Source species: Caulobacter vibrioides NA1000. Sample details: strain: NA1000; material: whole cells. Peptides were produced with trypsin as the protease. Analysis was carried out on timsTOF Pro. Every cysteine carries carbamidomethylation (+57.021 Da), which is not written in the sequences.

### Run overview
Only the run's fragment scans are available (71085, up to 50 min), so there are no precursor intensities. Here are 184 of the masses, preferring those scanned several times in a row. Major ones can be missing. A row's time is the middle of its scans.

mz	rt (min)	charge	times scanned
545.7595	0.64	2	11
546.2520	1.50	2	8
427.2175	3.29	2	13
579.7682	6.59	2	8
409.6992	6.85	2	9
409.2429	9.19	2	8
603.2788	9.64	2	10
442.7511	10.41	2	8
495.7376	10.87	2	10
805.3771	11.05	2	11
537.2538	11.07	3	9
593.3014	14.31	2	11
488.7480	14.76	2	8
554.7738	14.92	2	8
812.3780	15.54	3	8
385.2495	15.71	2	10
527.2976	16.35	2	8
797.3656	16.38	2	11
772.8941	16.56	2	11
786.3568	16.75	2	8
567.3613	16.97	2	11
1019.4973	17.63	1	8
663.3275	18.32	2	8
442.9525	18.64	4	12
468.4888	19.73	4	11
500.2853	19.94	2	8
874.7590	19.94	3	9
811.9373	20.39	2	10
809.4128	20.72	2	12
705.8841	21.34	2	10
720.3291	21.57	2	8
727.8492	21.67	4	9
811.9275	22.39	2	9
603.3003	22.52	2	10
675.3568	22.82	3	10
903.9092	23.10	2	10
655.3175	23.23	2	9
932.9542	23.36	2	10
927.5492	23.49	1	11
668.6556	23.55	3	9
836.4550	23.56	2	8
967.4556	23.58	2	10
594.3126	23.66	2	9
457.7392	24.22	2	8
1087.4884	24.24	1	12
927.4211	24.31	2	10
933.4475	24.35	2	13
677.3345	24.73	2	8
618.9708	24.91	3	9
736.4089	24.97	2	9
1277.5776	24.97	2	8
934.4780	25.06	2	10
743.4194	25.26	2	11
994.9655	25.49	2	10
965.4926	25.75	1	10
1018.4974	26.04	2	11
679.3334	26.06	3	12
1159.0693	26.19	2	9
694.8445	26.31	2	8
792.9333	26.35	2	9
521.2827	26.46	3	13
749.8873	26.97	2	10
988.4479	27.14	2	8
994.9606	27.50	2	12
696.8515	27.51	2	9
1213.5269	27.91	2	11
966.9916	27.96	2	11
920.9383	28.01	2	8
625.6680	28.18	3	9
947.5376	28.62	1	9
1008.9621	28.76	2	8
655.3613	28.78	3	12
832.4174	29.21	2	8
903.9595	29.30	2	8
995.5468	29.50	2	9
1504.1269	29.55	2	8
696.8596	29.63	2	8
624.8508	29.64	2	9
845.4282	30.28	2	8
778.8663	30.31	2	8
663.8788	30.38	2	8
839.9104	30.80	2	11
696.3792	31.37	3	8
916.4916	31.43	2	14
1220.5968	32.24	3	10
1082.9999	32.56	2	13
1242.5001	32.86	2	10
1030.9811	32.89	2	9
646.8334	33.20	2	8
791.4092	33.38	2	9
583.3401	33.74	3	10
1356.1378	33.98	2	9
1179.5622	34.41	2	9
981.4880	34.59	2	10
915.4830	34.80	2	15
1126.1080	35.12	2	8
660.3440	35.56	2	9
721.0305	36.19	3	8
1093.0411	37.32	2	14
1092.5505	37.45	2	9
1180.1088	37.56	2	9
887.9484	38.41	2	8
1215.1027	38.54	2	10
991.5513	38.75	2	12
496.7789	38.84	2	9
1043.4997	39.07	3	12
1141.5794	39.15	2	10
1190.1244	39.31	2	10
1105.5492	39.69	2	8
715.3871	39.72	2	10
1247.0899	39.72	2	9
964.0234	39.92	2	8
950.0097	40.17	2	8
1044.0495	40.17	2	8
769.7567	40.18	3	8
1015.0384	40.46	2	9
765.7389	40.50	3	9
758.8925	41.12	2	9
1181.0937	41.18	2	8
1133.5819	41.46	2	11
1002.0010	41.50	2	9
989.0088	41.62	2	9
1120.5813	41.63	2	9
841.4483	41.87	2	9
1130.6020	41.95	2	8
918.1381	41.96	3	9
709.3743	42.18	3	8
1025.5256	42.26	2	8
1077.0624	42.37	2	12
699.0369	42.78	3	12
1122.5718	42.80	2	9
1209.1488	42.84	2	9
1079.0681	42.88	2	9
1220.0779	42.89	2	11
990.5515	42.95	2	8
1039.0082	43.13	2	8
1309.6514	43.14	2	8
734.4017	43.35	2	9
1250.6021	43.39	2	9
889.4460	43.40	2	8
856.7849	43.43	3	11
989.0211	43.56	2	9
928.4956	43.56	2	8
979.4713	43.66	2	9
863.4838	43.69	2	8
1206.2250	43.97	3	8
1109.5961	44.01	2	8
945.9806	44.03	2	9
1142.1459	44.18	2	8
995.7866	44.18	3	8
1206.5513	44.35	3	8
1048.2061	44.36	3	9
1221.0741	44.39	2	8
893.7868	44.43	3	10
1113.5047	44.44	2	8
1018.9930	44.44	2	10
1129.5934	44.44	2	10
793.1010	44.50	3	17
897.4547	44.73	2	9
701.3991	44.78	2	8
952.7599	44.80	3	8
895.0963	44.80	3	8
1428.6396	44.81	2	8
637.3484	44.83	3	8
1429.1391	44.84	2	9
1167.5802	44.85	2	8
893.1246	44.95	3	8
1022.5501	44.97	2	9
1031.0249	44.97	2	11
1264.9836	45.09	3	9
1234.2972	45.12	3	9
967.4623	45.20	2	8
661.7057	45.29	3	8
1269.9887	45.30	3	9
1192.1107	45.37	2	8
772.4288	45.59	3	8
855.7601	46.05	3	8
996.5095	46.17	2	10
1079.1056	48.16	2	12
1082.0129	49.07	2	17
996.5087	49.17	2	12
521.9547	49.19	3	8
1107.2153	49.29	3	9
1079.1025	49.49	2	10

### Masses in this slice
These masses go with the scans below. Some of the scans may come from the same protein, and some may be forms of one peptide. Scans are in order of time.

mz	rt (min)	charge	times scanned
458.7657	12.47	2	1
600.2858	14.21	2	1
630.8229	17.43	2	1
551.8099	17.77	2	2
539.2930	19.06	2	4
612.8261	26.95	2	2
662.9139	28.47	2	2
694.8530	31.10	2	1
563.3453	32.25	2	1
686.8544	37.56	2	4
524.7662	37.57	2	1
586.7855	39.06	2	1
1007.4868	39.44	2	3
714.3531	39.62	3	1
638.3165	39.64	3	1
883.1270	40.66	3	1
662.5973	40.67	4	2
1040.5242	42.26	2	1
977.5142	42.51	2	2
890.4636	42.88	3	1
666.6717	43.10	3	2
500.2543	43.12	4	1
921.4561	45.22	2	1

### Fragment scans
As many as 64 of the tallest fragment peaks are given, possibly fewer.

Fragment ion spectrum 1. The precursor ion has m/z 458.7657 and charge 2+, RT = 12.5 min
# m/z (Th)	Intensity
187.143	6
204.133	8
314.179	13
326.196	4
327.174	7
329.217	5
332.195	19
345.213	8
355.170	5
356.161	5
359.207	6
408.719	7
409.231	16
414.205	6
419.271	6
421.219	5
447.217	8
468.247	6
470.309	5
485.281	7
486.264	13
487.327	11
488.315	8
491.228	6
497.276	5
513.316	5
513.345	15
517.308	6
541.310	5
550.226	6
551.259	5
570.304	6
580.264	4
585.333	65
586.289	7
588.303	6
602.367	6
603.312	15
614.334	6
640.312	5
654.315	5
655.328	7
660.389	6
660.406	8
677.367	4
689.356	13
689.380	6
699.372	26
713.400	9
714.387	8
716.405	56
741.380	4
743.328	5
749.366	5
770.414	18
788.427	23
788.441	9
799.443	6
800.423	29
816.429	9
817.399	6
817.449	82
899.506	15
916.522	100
Fragment annotation:
204.13,y2
332.20,y3
447.22,y4
603.31,y5
716.41,y6
817.45,y7
409.23,y7++
470.31,b4
585.33,b5
713.40,b6
770.41,b7
586.29,y5-NH3
699.37,y6-NH3
799.44,y7-H2O
800.42,y7-NH3
916.52,precursor
486.26,TLRD internal
Peptide: VTLRDQGK
ID confidence: 99%

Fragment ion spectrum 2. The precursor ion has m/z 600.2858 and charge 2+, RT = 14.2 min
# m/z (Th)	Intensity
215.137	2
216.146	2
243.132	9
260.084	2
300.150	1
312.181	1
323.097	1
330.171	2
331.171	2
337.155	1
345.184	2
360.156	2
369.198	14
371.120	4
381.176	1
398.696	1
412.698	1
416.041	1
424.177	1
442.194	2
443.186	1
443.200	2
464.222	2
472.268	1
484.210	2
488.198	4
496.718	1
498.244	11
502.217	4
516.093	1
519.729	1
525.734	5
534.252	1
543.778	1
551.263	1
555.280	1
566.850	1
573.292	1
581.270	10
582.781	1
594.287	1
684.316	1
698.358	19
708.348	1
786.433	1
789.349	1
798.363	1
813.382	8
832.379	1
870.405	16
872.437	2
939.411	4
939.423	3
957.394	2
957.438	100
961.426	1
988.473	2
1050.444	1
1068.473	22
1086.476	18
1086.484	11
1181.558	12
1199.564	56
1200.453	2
Fragment annotation:
312.18,y2
369.20,y3
498.24,y4
300.15,y5++
698.36,y6
813.38,y7
870.41,y8
957.44,y9
1086.48,y10
243.13,b2
330.17,b3
502.22,b5
581.27,y5-H2O
939.42,y9-H2O
1068.47,y10-H2O
484.21,b5-H2O
684.32,b7-H2O
215.14,a2
1199.56,precursor
Peptide: IESGDVTEGHR
ID confidence: 99%

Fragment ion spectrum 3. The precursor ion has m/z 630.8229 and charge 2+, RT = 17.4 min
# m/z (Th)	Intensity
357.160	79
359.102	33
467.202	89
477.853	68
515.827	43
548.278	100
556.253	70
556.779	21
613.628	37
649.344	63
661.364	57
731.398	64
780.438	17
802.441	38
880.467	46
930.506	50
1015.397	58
Fragment annotation:
731.40,y6
802.44,y7
930.51,y8
556.78,y10-NH3++
Peptide: MQAQAAKDLER
ID confidence: 75%

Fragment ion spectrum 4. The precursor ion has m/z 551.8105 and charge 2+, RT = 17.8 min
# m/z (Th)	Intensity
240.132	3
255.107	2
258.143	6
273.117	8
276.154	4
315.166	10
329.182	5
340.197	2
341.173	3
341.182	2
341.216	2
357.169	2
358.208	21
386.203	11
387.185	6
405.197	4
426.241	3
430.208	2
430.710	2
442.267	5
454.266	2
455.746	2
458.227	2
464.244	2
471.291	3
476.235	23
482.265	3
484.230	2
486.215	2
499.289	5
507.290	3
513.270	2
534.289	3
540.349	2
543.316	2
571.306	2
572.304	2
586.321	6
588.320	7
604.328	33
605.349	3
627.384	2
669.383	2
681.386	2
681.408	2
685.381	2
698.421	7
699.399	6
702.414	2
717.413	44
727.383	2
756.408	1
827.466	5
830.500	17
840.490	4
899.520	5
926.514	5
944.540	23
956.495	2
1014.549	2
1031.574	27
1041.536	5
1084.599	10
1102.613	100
Fragment annotation:
276.15,y2
405.20,y3
476.24,y4
604.33,y5
717.41,y6
830.50,y7
944.54,y8
1031.57,y9
273.12,b3
386.20,b4
499.29,b5
627.38,b6
698.42,b7
827.47,b8
956.50,b9
258.14,y2-H2O
387.19,y3-H2O
458.23,y4-H2O
586.32,y5-H2O
699.40,y6-H2O
926.51,y8-H2O
1014.55,y9-NH3
507.29,y9-H2O++
255.11,b3-H2O
482.27,b5-NH3
681.39,b7-NH3
358.21,a4
471.29,a5
1102.61,precursor
315.17,SNI internal
329.18,KAE internal
341.22,NIL internal
442.27,LKAE internal
Peptide: ASNILKAEEK
ID confidence: 99%

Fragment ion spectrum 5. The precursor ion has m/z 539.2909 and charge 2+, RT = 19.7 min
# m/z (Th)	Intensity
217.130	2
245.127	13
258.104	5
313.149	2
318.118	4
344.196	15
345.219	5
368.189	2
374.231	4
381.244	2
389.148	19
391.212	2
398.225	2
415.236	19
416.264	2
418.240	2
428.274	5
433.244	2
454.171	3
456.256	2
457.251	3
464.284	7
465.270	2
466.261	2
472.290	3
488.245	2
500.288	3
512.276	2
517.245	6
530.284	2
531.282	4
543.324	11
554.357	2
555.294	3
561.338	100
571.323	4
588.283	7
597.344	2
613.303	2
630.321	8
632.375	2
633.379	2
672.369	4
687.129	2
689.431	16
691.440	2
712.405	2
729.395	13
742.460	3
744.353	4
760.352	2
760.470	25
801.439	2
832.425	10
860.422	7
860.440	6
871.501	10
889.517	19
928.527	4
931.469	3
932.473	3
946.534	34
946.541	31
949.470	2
Fragment annotation:
464.28,y4
561.34,y5
689.43,y6
345.22,y6++
760.47,y7
889.52,y8
946.53,y9
318.12,b3
389.15,b4
517.25,b5
860.44,b8
931.47,b9
871.50,y8-H2O
928.53,y9-H2O
744.35,b7-NH3
530.28,precursor-H2O++
245.13,PF internal
344.20,PFV internal
415.24,PFVA internal
472.29,KPFV internal
932.47,b9 isotope
Peptide: MGEAKPFVAK
ID confidence: 99%

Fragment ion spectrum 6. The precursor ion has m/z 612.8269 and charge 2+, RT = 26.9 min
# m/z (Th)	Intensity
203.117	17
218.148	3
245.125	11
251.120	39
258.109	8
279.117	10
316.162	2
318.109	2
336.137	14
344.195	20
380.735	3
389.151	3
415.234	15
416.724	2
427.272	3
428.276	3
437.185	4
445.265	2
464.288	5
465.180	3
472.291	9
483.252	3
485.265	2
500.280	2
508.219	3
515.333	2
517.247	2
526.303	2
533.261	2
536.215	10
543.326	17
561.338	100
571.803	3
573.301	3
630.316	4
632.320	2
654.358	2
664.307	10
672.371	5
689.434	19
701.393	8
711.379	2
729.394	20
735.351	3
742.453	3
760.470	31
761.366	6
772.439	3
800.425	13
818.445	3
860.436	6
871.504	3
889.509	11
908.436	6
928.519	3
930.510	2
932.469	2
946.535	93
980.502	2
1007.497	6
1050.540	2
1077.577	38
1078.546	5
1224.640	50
Relative to scan 5, the neutral mass is about 147.07 Da heavier. The peaks in common include that scan's y4, y5, y6, y7, y8 and y9. Shifted by that mass: scan 5's b3 to 465.18 (b4 here), b4 to 536.22 (b5 here), b5 to 664.31 (b6 here), b8 to 1007.50 (b9 here), b9 to 1078.55 (b10 here).
Fragment annotation:
218.15,y2
464.29,y4
561.34,y5
689.43,y6
760.47,y7
380.74,y7++
889.51,y8
445.27,y8++
946.54,y9
1077.58,y10
279.12,b2
336.14,b3
465.18,b4
536.22,b5
664.31,b6
761.37,b7
908.44,b8
1007.50,b9
1078.55,b10
871.50,y8-H2O
928.52,y9-H2O
251.12,a2
437.19,a4
508.22,a5
1050.54,a10
1224.64,precursor
258.11,GEA internal
318.11,MGE internal
344.20,PFV internal
389.15,MGEA internal
415.23,PFVA internal
472.29,KPFV internal
Peptide: FMGEAKPFVAK
ID confidence: 99%

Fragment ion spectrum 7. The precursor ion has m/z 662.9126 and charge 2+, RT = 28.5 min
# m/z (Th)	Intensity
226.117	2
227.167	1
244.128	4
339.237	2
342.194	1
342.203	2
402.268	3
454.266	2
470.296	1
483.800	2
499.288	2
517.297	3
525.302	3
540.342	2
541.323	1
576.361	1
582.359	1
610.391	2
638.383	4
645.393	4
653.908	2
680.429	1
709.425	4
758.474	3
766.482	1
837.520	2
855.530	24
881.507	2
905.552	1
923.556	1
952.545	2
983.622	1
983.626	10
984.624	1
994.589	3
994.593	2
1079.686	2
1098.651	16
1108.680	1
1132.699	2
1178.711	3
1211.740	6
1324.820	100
Fragment annotation:
402.27,y4
517.30,y5
645.39,y6
758.47,y7
855.53,y8
983.63,y9
1098.65,y10
1211.74,y11
342.20,b3
470.30,b4
680.43,b6
923.56,b8
994.59,b9
1178.71,b11
499.29,y5-H2O
837.52,y8-H2O
483.80,y9-NH3++
541.32,y10-NH3++
905.55,b8-H2O
653.91,precursor-H2O++
1324.82,precursor
339.24,KPL internal
454.27,LDKP internal
525.30,PLKDA internal
638.38,PLKDAL internal
984.62,y9 isotope
Peptide: LLDKPLKDALAK
ID confidence: 99%

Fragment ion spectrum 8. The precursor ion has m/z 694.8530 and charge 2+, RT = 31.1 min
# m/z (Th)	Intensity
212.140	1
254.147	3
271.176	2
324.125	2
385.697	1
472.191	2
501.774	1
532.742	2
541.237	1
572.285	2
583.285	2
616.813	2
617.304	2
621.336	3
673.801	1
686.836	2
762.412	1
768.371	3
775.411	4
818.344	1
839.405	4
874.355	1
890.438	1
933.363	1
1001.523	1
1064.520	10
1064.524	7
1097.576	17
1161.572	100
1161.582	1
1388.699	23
Fragment annotation:
839.41,y7
1064.52,y9
1161.57,y10
616.81,y11++
621.34,b7
768.37,b8
271.18,y2-NH3
775.41,y7-CH4SO
1097.58,y10-CH4SO
572.29,y10-H2O++
890.44,b10-CH4SO
1388.70,precursor
Peptide: VGAPPQAM[Oxidation]EGFLR
ID confidence: 99%

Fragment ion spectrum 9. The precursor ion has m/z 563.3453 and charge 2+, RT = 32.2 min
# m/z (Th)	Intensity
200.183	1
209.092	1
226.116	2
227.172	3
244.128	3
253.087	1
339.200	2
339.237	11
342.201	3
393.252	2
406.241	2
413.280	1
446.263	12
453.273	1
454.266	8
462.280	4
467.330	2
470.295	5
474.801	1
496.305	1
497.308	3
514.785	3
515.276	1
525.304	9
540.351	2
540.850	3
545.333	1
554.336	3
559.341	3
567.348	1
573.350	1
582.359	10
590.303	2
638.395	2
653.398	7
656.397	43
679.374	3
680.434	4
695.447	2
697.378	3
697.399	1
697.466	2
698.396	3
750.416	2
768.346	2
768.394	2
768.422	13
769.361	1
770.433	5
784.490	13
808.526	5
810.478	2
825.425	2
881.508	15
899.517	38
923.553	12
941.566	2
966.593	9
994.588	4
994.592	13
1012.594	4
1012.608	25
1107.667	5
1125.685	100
Compared with scan 7, this peptide measures about 199.13 Da lighter. Shared peaks include that scan's b3, b4, b6, b8 and b9. Shifted by that mass: scan 7's y6 to 446.26 (y4 here), y7 to 559.34 (y5 here), y8 to 656.40 (y6 here), y9 to 784.49 (y7 here), y10 to 899.52 (y8 here).
Fragment annotation:
446.26,y4
559.34,y5
656.40,y6
784.49,y7
899.52,y8
1012.61,y9
227.17,b2
342.20,b3
470.30,b4
567.35,b5
680.43,b6
808.53,b7
923.55,b8
462.28,b8++
994.59,b9
881.51,y8-H2O
453.27,b4-NH3
966.59,a9
554.34,precursor-H2O++
1125.69,precursor
244.13,DK internal
339.24,KPL internal
454.27,LDKP internal
467.33,KPLK internal
525.30,PLKDA internal
Peptide: LLDKPLKDAL
ID confidence: 99%

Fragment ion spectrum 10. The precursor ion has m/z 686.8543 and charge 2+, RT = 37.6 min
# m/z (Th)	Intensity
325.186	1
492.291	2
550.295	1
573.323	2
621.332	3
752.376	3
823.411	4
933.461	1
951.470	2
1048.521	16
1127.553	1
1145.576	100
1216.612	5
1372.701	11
Against scan 8, the neutral mass is about 16.00 Da lighter. Shared peaks include scan 8's b7. Shifted by that mass: scan 8's b8 to 752.38, y7 to 823.41, y9 to 1048.52, y10 to 1145.58.
Fragment annotation:
492.29,y4
823.41,y7
951.47,y8
1048.52,y9
1145.58,y10
1216.61,y11
325.19,b4
550.30,b6
621.33,b7
752.38,b8
933.46,y8-H2O
1372.70,precursor
Peptide: VGAPPQAMEGFLR
ID confidence: 99%

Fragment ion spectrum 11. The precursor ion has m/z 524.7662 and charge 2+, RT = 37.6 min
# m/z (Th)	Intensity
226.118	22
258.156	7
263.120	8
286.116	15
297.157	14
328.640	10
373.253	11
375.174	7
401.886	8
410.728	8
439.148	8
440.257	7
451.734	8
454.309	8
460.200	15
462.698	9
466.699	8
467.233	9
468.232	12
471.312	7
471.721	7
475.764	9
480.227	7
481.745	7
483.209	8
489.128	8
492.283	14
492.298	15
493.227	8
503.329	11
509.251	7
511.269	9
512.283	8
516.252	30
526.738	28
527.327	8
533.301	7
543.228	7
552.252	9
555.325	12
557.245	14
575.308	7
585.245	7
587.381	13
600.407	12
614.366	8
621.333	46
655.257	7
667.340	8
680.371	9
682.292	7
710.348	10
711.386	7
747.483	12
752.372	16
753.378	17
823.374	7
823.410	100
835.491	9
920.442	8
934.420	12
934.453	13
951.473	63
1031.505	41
Against scan 10, the neutral mass is about 324.18 Da lighter. Recurring here: scan 10's y4, y7 and y8. Moved by the same mass: scan 10's b6 to 226.12 (b2 here), b7 to 297.16 (b3 here).
Fragment annotation:
492.30,y4
621.33,y5
752.37,y6
823.41,y7
951.47,y8
226.12,b2
297.16,b3
557.25,b5
934.45,y8-NH3
467.23,y8-H2O++
516.25,precursor-NH3++
Peptide: PQAMEGFLR
ID confidence: 99%

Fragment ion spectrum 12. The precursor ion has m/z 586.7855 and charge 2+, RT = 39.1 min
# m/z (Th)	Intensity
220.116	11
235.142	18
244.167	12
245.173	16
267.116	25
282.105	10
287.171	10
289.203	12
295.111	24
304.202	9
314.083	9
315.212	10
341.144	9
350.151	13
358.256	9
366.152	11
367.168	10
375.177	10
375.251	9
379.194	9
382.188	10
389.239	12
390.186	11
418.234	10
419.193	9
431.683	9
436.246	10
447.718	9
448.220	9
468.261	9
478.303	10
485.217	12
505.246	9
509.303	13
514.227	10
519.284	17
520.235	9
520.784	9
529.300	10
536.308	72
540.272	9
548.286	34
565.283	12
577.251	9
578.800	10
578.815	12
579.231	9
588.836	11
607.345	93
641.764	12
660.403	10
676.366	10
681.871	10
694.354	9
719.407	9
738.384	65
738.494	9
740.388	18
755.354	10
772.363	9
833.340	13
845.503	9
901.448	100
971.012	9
Fragment annotation:
389.24,y3
536.31,y4
607.35,y5
738.38,y6
901.45,y7
519.28,y4-NH3
350.15,MAF internal
Peptide: DGVYMAFIEK
ID confidence: 99%

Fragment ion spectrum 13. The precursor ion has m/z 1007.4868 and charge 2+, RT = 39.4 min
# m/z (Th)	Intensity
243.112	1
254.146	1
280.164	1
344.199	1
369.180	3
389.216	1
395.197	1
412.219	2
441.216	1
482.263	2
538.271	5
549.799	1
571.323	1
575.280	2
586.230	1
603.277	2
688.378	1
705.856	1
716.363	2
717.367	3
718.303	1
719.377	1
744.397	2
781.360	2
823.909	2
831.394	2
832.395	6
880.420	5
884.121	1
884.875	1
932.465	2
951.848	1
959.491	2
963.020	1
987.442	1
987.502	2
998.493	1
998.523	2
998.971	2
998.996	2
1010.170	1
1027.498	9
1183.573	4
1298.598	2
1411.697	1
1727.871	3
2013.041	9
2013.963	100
Fragment annotation:
441.22,y3
538.27,y4
781.36,y6
880.42,y7
1027.50,y8
1183.57,y10
1298.60,y11
1411.70,y12
254.15,b3
369.18,b4
603.28,b6
716.36,b7
831.39,b8
575.28,a6
998.49,precursor-H2O++
998.97,precursor-NH3++
2013.96,precursor
999.00,precursor-H2O++ isotope
Peptide: GPVDAYLDGVFVNEPEHR
ID confidence: 99%

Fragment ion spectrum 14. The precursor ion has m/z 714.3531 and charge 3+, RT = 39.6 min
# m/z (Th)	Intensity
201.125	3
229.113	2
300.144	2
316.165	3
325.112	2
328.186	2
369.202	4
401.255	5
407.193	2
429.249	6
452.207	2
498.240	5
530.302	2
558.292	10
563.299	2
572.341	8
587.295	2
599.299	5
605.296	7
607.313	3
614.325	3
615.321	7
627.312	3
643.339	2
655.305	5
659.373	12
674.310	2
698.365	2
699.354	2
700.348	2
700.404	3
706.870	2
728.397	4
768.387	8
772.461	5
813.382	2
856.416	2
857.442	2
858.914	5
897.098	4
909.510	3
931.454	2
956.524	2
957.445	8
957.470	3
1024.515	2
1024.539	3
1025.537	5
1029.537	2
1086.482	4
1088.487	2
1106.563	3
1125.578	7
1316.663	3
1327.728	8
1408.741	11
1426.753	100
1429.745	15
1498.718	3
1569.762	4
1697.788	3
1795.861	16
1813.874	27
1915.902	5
Compared with scan 2, the neutral mass is about 941.48 Da heavier. The peaks in common include scan 2's y3, y4, y5++, y6, y7, y9 and y10.
Fragment annotation:
369.20,y3
498.24,y4
599.30,y5
300.14,y5++
698.37,y6
813.38,y7
407.19,y7++
957.45,y9
1086.48,y10
1498.72,y14
1569.76,y15
858.91,y16++
1813.87,y17
605.30,y17+++
328.19,b3
643.34,b6
1795.86,y17-H2O
201.13,a2
316.17,PFA internal
429.25,PFAI internal
558.29,PFAIE internal
Peptide: EVVPFAIEGIESGDVTEGHR
ID confidence: 99%
Likely also present: ILAVFGDSITTDHISPAGSIK/3 at m/z 714.72, with y6 572.34, y7 659.37, y8 772.46, y9 909.51, y10 1024.54, y14 1426.75

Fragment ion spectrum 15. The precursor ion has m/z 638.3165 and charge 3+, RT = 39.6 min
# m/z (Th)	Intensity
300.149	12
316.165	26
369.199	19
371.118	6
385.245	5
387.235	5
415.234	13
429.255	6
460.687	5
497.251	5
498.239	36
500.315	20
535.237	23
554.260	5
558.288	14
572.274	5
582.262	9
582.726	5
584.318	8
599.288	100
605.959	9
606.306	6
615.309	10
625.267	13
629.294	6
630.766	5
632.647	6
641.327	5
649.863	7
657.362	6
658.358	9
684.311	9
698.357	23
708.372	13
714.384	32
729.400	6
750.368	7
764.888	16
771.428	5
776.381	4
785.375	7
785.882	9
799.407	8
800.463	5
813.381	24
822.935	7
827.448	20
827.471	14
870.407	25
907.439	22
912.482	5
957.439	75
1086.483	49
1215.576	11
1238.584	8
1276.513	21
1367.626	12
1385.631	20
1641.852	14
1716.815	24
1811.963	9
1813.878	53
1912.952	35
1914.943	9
Compared with scan 14, this peptide measures about 228.11 Da lighter. Shared peaks include scan 14's y4, y5, y5++, y6, y7, y9, y10 and y17. Shifted by that mass: that scan's b6 to 415.23 (b4 here).
Fragment annotation:
369.20,y3
498.24,y4
599.29,y5
300.15,y5++
698.36,y6
813.38,y7
870.41,y8
957.44,y9
1086.48,y10
1385.63,y13
785.38,y15++
1716.82,y16
1813.88,y17
907.44,y17++
415.23,b4
657.36,b6
714.38,b7
827.47,b8
1215.58,b12
582.26,y5-NH3
535.24,y10-NH3++
1238.58,y12-H2O
1367.63,y13-H2O
684.31,y13-H2O++
776.38,y15-H2O++
632.65,precursor-NH3+++
1912.95,precursor
316.17,PFA internal
558.29,PFAIE internal
615.31,PFAIEG internal
785.88,y15++ isotope
Peptide: VPFAIEGIESGDVTEGHR
ID confidence: 99%

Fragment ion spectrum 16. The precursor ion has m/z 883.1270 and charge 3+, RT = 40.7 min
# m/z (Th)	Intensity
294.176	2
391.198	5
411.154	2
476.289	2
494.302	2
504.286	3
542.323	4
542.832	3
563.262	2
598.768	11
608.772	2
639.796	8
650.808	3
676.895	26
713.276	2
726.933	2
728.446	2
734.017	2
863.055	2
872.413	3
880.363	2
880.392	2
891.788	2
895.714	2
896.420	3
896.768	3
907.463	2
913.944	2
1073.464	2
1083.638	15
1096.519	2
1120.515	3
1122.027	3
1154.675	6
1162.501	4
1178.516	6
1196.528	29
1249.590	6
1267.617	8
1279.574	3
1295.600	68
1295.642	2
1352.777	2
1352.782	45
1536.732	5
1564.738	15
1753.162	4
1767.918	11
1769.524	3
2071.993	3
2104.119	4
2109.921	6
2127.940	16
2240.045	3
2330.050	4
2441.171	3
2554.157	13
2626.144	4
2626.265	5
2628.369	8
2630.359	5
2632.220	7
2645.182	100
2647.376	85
Fragment annotation:
1083.64,y11
542.32,y11++
1154.68,y12
1352.78,y14
676.90,y14++
2104.12,y22
1196.53,b11
598.77,b11++
1295.60,b12
1564.74,b15
1178.52,b11-H2O
639.80,b12-NH3++
872.41,b17-NH3++
1536.73,a15
2647.38,precursor
Peptide: DHYKPQGPSDAVPTAPVSIAVALADK
ID confidence: 60%

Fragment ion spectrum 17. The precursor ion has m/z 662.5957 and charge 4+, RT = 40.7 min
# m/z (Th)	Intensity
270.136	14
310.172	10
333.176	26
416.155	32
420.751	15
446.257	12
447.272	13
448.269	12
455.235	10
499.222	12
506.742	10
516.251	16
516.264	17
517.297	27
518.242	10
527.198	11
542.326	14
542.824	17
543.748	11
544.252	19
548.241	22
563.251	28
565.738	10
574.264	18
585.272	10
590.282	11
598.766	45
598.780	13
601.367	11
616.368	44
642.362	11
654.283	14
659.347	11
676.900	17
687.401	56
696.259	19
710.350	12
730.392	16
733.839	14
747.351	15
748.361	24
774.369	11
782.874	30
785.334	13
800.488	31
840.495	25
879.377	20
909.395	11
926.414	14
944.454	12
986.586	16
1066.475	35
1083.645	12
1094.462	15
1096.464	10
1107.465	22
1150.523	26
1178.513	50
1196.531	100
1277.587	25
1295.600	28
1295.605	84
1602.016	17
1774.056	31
Fragment annotation:
333.18,y3
446.26,y4
517.30,y5
616.37,y6
687.40,y7
800.49,y8
986.59,y10
1083.65,y11
542.33,y11++
676.90,y14++
416.16,b3
544.25,b4
563.25,b10++
1196.53,b11
598.77,b11++
1295.60,b12
747.35,b14++
782.87,b15++
1178.51,b11-H2O
1277.59,b12-H2O
774.37,b15-NH3++
542.82,y11++ isotope
Peptide: DHYKPQGPSDAVPTAPVSIAVALADK
ID confidence: 99%

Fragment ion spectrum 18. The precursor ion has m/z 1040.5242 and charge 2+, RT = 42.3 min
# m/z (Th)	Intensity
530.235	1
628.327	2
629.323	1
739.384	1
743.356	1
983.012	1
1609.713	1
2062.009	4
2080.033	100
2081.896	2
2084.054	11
Fragment annotation:
983.01,y18++
628.33,b6
743.36,b7
2080.03,precursor
Peptide: DALAKEDFTGAMTQLAELR
ID confidence: 60%

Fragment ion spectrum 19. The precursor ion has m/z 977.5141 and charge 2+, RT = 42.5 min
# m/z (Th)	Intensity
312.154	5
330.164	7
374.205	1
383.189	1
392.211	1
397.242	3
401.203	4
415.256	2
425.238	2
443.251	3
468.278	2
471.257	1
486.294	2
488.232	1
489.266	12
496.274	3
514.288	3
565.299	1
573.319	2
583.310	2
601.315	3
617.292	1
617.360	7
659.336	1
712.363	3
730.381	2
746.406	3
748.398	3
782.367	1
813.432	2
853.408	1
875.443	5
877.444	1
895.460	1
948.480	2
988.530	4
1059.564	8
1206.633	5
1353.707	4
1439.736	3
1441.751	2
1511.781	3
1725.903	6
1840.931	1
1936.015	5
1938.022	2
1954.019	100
Fragment annotation:
392.21,y4
489.27,y5
617.36,y6
746.41,y7
875.44,y8
988.53,y9
1059.56,y10
1206.63,y11
1353.71,y12
1511.78,y14
1725.90,y16
1840.93,y17
330.16,b3
443.25,b4
514.29,b5
601.32,b6
748.40,b7
895.46,b8
374.21,y4-H2O
471.26,y5-H2O
712.36,y13-NH3++
312.15,b3-H2O
425.24,b4-H2O
496.27,b5-H2O
583.31,b6-H2O
730.38,b7-H2O
877.44,b8-H2O
948.48,b9-H2O
415.26,a4
486.29,a5
1954.02,precursor
401.20,DTLA internal
Peptide: LDTLASFFAIEEKPTGSK
ID confidence: 99%

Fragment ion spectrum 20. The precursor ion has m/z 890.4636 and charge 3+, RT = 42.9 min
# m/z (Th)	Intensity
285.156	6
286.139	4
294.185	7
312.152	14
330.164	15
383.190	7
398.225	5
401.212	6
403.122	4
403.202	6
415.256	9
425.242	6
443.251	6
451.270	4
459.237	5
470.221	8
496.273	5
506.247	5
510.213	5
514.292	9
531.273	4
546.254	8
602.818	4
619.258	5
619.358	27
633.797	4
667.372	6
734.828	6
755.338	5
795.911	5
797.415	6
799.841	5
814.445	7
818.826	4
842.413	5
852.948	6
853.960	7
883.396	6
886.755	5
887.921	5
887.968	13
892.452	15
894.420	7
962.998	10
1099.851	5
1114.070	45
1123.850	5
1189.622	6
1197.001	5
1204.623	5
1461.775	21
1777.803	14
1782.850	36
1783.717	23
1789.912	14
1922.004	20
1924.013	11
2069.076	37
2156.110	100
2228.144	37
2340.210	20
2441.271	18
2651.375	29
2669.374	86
Against scan 19, the neutral mass is about 715.36 Da heavier. The peaks in common include that scan's b3, b4 and b5. Moved by the same mass: that scan's y5 to 1204.62 (y11 here), y7 to 1461.78 (y13 here), y11 to 1922.00 (y17 here), y12 to 2069.08 (y18 here), y16 to 2441.27 (y22 here).
Fragment annotation:
619.36,y5
1204.62,y11
602.82,y11++
1461.78,y13
795.91,y14++
887.97,y16++
1922.00,y17
2069.08,y18
2156.11,y19
1114.07,y20++
2340.21,y21
2441.27,y22
330.16,b3
443.25,b4
514.29,b5
312.15,b3-H2O
425.24,b4-H2O
496.27,b5-H2O
1789.91,b17-H2O
415.26,a4
2669.37,precursor
Peptide: LDTLASFFAIEEKPTGSKDPYALR
ID confidence: 90%

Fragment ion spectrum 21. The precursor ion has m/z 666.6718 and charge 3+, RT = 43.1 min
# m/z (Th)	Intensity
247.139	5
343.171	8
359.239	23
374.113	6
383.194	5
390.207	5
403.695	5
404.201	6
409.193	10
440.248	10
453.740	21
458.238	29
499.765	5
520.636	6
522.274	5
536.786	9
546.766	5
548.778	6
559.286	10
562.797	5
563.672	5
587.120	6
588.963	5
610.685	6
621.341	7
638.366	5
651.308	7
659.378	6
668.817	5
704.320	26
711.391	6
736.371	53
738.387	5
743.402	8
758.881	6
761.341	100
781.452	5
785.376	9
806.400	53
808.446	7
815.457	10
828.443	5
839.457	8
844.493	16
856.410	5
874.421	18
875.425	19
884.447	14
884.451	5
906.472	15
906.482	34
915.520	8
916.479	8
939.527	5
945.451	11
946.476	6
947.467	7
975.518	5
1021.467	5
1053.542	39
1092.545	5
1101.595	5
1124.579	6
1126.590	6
Fragment annotation:
359.24,y3
704.32,y6
761.34,y7
874.42,y8
945.45,y9
1092.55,y10
546.77,y10++
409.19,b3
522.27,b4
621.34,b5
736.37,b6
906.48,b8
453.74,b8++
1053.54,b9
1124.58,b10
562.80,b10++
856.41,y8-H2O
875.43,y8 isotope
Peptide: RHDLVDAVFALGDDDLAR
ID confidence: 99%

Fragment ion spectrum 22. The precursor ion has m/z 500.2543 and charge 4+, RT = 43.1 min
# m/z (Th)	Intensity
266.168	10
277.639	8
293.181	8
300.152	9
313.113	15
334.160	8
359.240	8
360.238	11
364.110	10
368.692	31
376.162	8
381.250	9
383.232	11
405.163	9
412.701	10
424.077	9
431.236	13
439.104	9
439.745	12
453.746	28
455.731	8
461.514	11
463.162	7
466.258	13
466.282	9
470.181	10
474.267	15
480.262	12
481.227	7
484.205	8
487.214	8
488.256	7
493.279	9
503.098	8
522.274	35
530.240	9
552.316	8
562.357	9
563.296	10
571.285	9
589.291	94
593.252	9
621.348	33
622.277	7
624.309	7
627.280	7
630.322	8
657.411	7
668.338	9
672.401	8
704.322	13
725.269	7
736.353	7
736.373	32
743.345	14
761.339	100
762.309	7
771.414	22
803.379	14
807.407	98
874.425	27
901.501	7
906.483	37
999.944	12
Same neutral mass as scan 21, in a different charge state and at about the same time. The peaks in common include that scan's b5, b6, b8, b8++, y3, y6, y7 and y8.
Fragment annotation:
359.24,y3
474.27,y4
589.29,y5
704.32,y6
761.34,y7
874.43,y8
522.27,b4
621.35,b5
736.37,b6
368.69,b6++
807.41,b7
906.48,b8
453.75,b8++
571.29,y5-H2O
743.35,y7-H2O
266.17,a2
Peptide: RHDLVDAVFALGDDDLAR
ID confidence: 99%

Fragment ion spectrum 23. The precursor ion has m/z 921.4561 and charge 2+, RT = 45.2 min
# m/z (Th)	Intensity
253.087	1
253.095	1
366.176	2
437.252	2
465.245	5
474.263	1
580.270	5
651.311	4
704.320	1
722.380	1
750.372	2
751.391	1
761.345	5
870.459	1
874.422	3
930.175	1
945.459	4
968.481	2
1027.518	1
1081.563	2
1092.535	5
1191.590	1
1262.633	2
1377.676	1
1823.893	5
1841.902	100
Compared with scan 22, this peptide measures about 156.09 Da lighter. Recurring here: that scan's y4, y6, y7 and y8. Shifted by that mass: that scan's b4 to 366.18 (b3 here), b6 to 580.27 (b5 here), b7 to 651.31 (b6 here).
Fragment annotation:
474.26,y4
704.32,y6
761.35,y7
874.42,y8
945.46,y9
1092.54,y10
1191.59,y11
1262.63,y12
1377.68,y13
253.10,b2
366.18,b3
465.25,b4
580.27,b5
651.31,b6
750.37,b7
968.48,b9
1081.56,b10
437.25,a4
722.38,a7
1841.90,precursor
Peptide: HDLVDAVFALGDDDLAR
ID confidence: 99%

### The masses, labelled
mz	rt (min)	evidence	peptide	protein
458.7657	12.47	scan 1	VTLRDQGK	glyS
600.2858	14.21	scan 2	IESGDVTEGHR	glyS
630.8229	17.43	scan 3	MQAQAAKDLER (uncertain)	glyS, if the peptide is right
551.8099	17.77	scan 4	ASNILKAEEK	glyS
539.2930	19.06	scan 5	MGEAKPFVAK	glyS
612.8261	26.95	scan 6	FMGEAKPFVAK	glyS
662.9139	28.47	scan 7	LLDKPLKDALAK	glyS
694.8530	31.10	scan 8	VGAPPQAM[Oxidation]EGFLR	glyS
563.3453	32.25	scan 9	LLDKPLKDAL	glyS
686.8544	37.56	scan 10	VGAPPQAMEGFLR	glyS
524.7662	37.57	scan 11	PQAMEGFLR	glyS
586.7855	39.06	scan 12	DGVYMAFIEK	glyS
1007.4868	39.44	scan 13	GPVDAYLDGVFVNEPEHR	glyS
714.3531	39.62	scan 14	EVVPFAIEGIESGDVTEGHR	glyS
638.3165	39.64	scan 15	VPFAIEGIESGDVTEGHR	glyS
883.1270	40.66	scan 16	DHYKPQGPSDAVPTAPVSIAVALADK (uncertain)	glyS, if the peptide is right
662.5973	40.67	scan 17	DHYKPQGPSDAVPTAPVSIAVALADK	glyS
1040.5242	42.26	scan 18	DALAKEDFTGAMTQLAELR (uncertain)	glyS, if the peptide is right
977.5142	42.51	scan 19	LDTLASFFAIEEKPTGSK	glyS
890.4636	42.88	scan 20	LDTLASFFAIEEKPTGSKDPYALR	glyS
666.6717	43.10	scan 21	RHDLVDAVFALGDDDLAR	glyS
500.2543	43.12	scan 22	RHDLVDAVFALGDDDLAR	glyS
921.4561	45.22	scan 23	HDLVDAVFALGDDDLAR	glyS

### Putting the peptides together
- Scans 1, 2, 4, 5, 6, 7, 8, 9, 10, 11, 12, 13, 14, 15, 17, 19, 20, 21, 22 and 23: 18 peptides of Glycine--tRNA ligase beta subunit (glyS, A0A0H3C804). These scans cover residues 75-87, 100-109, 158-188, 421-470, 535-560, 587-596, 624-635 and 650-667 of its 692 residues. Scans 3, 16 and 18 may belong here too.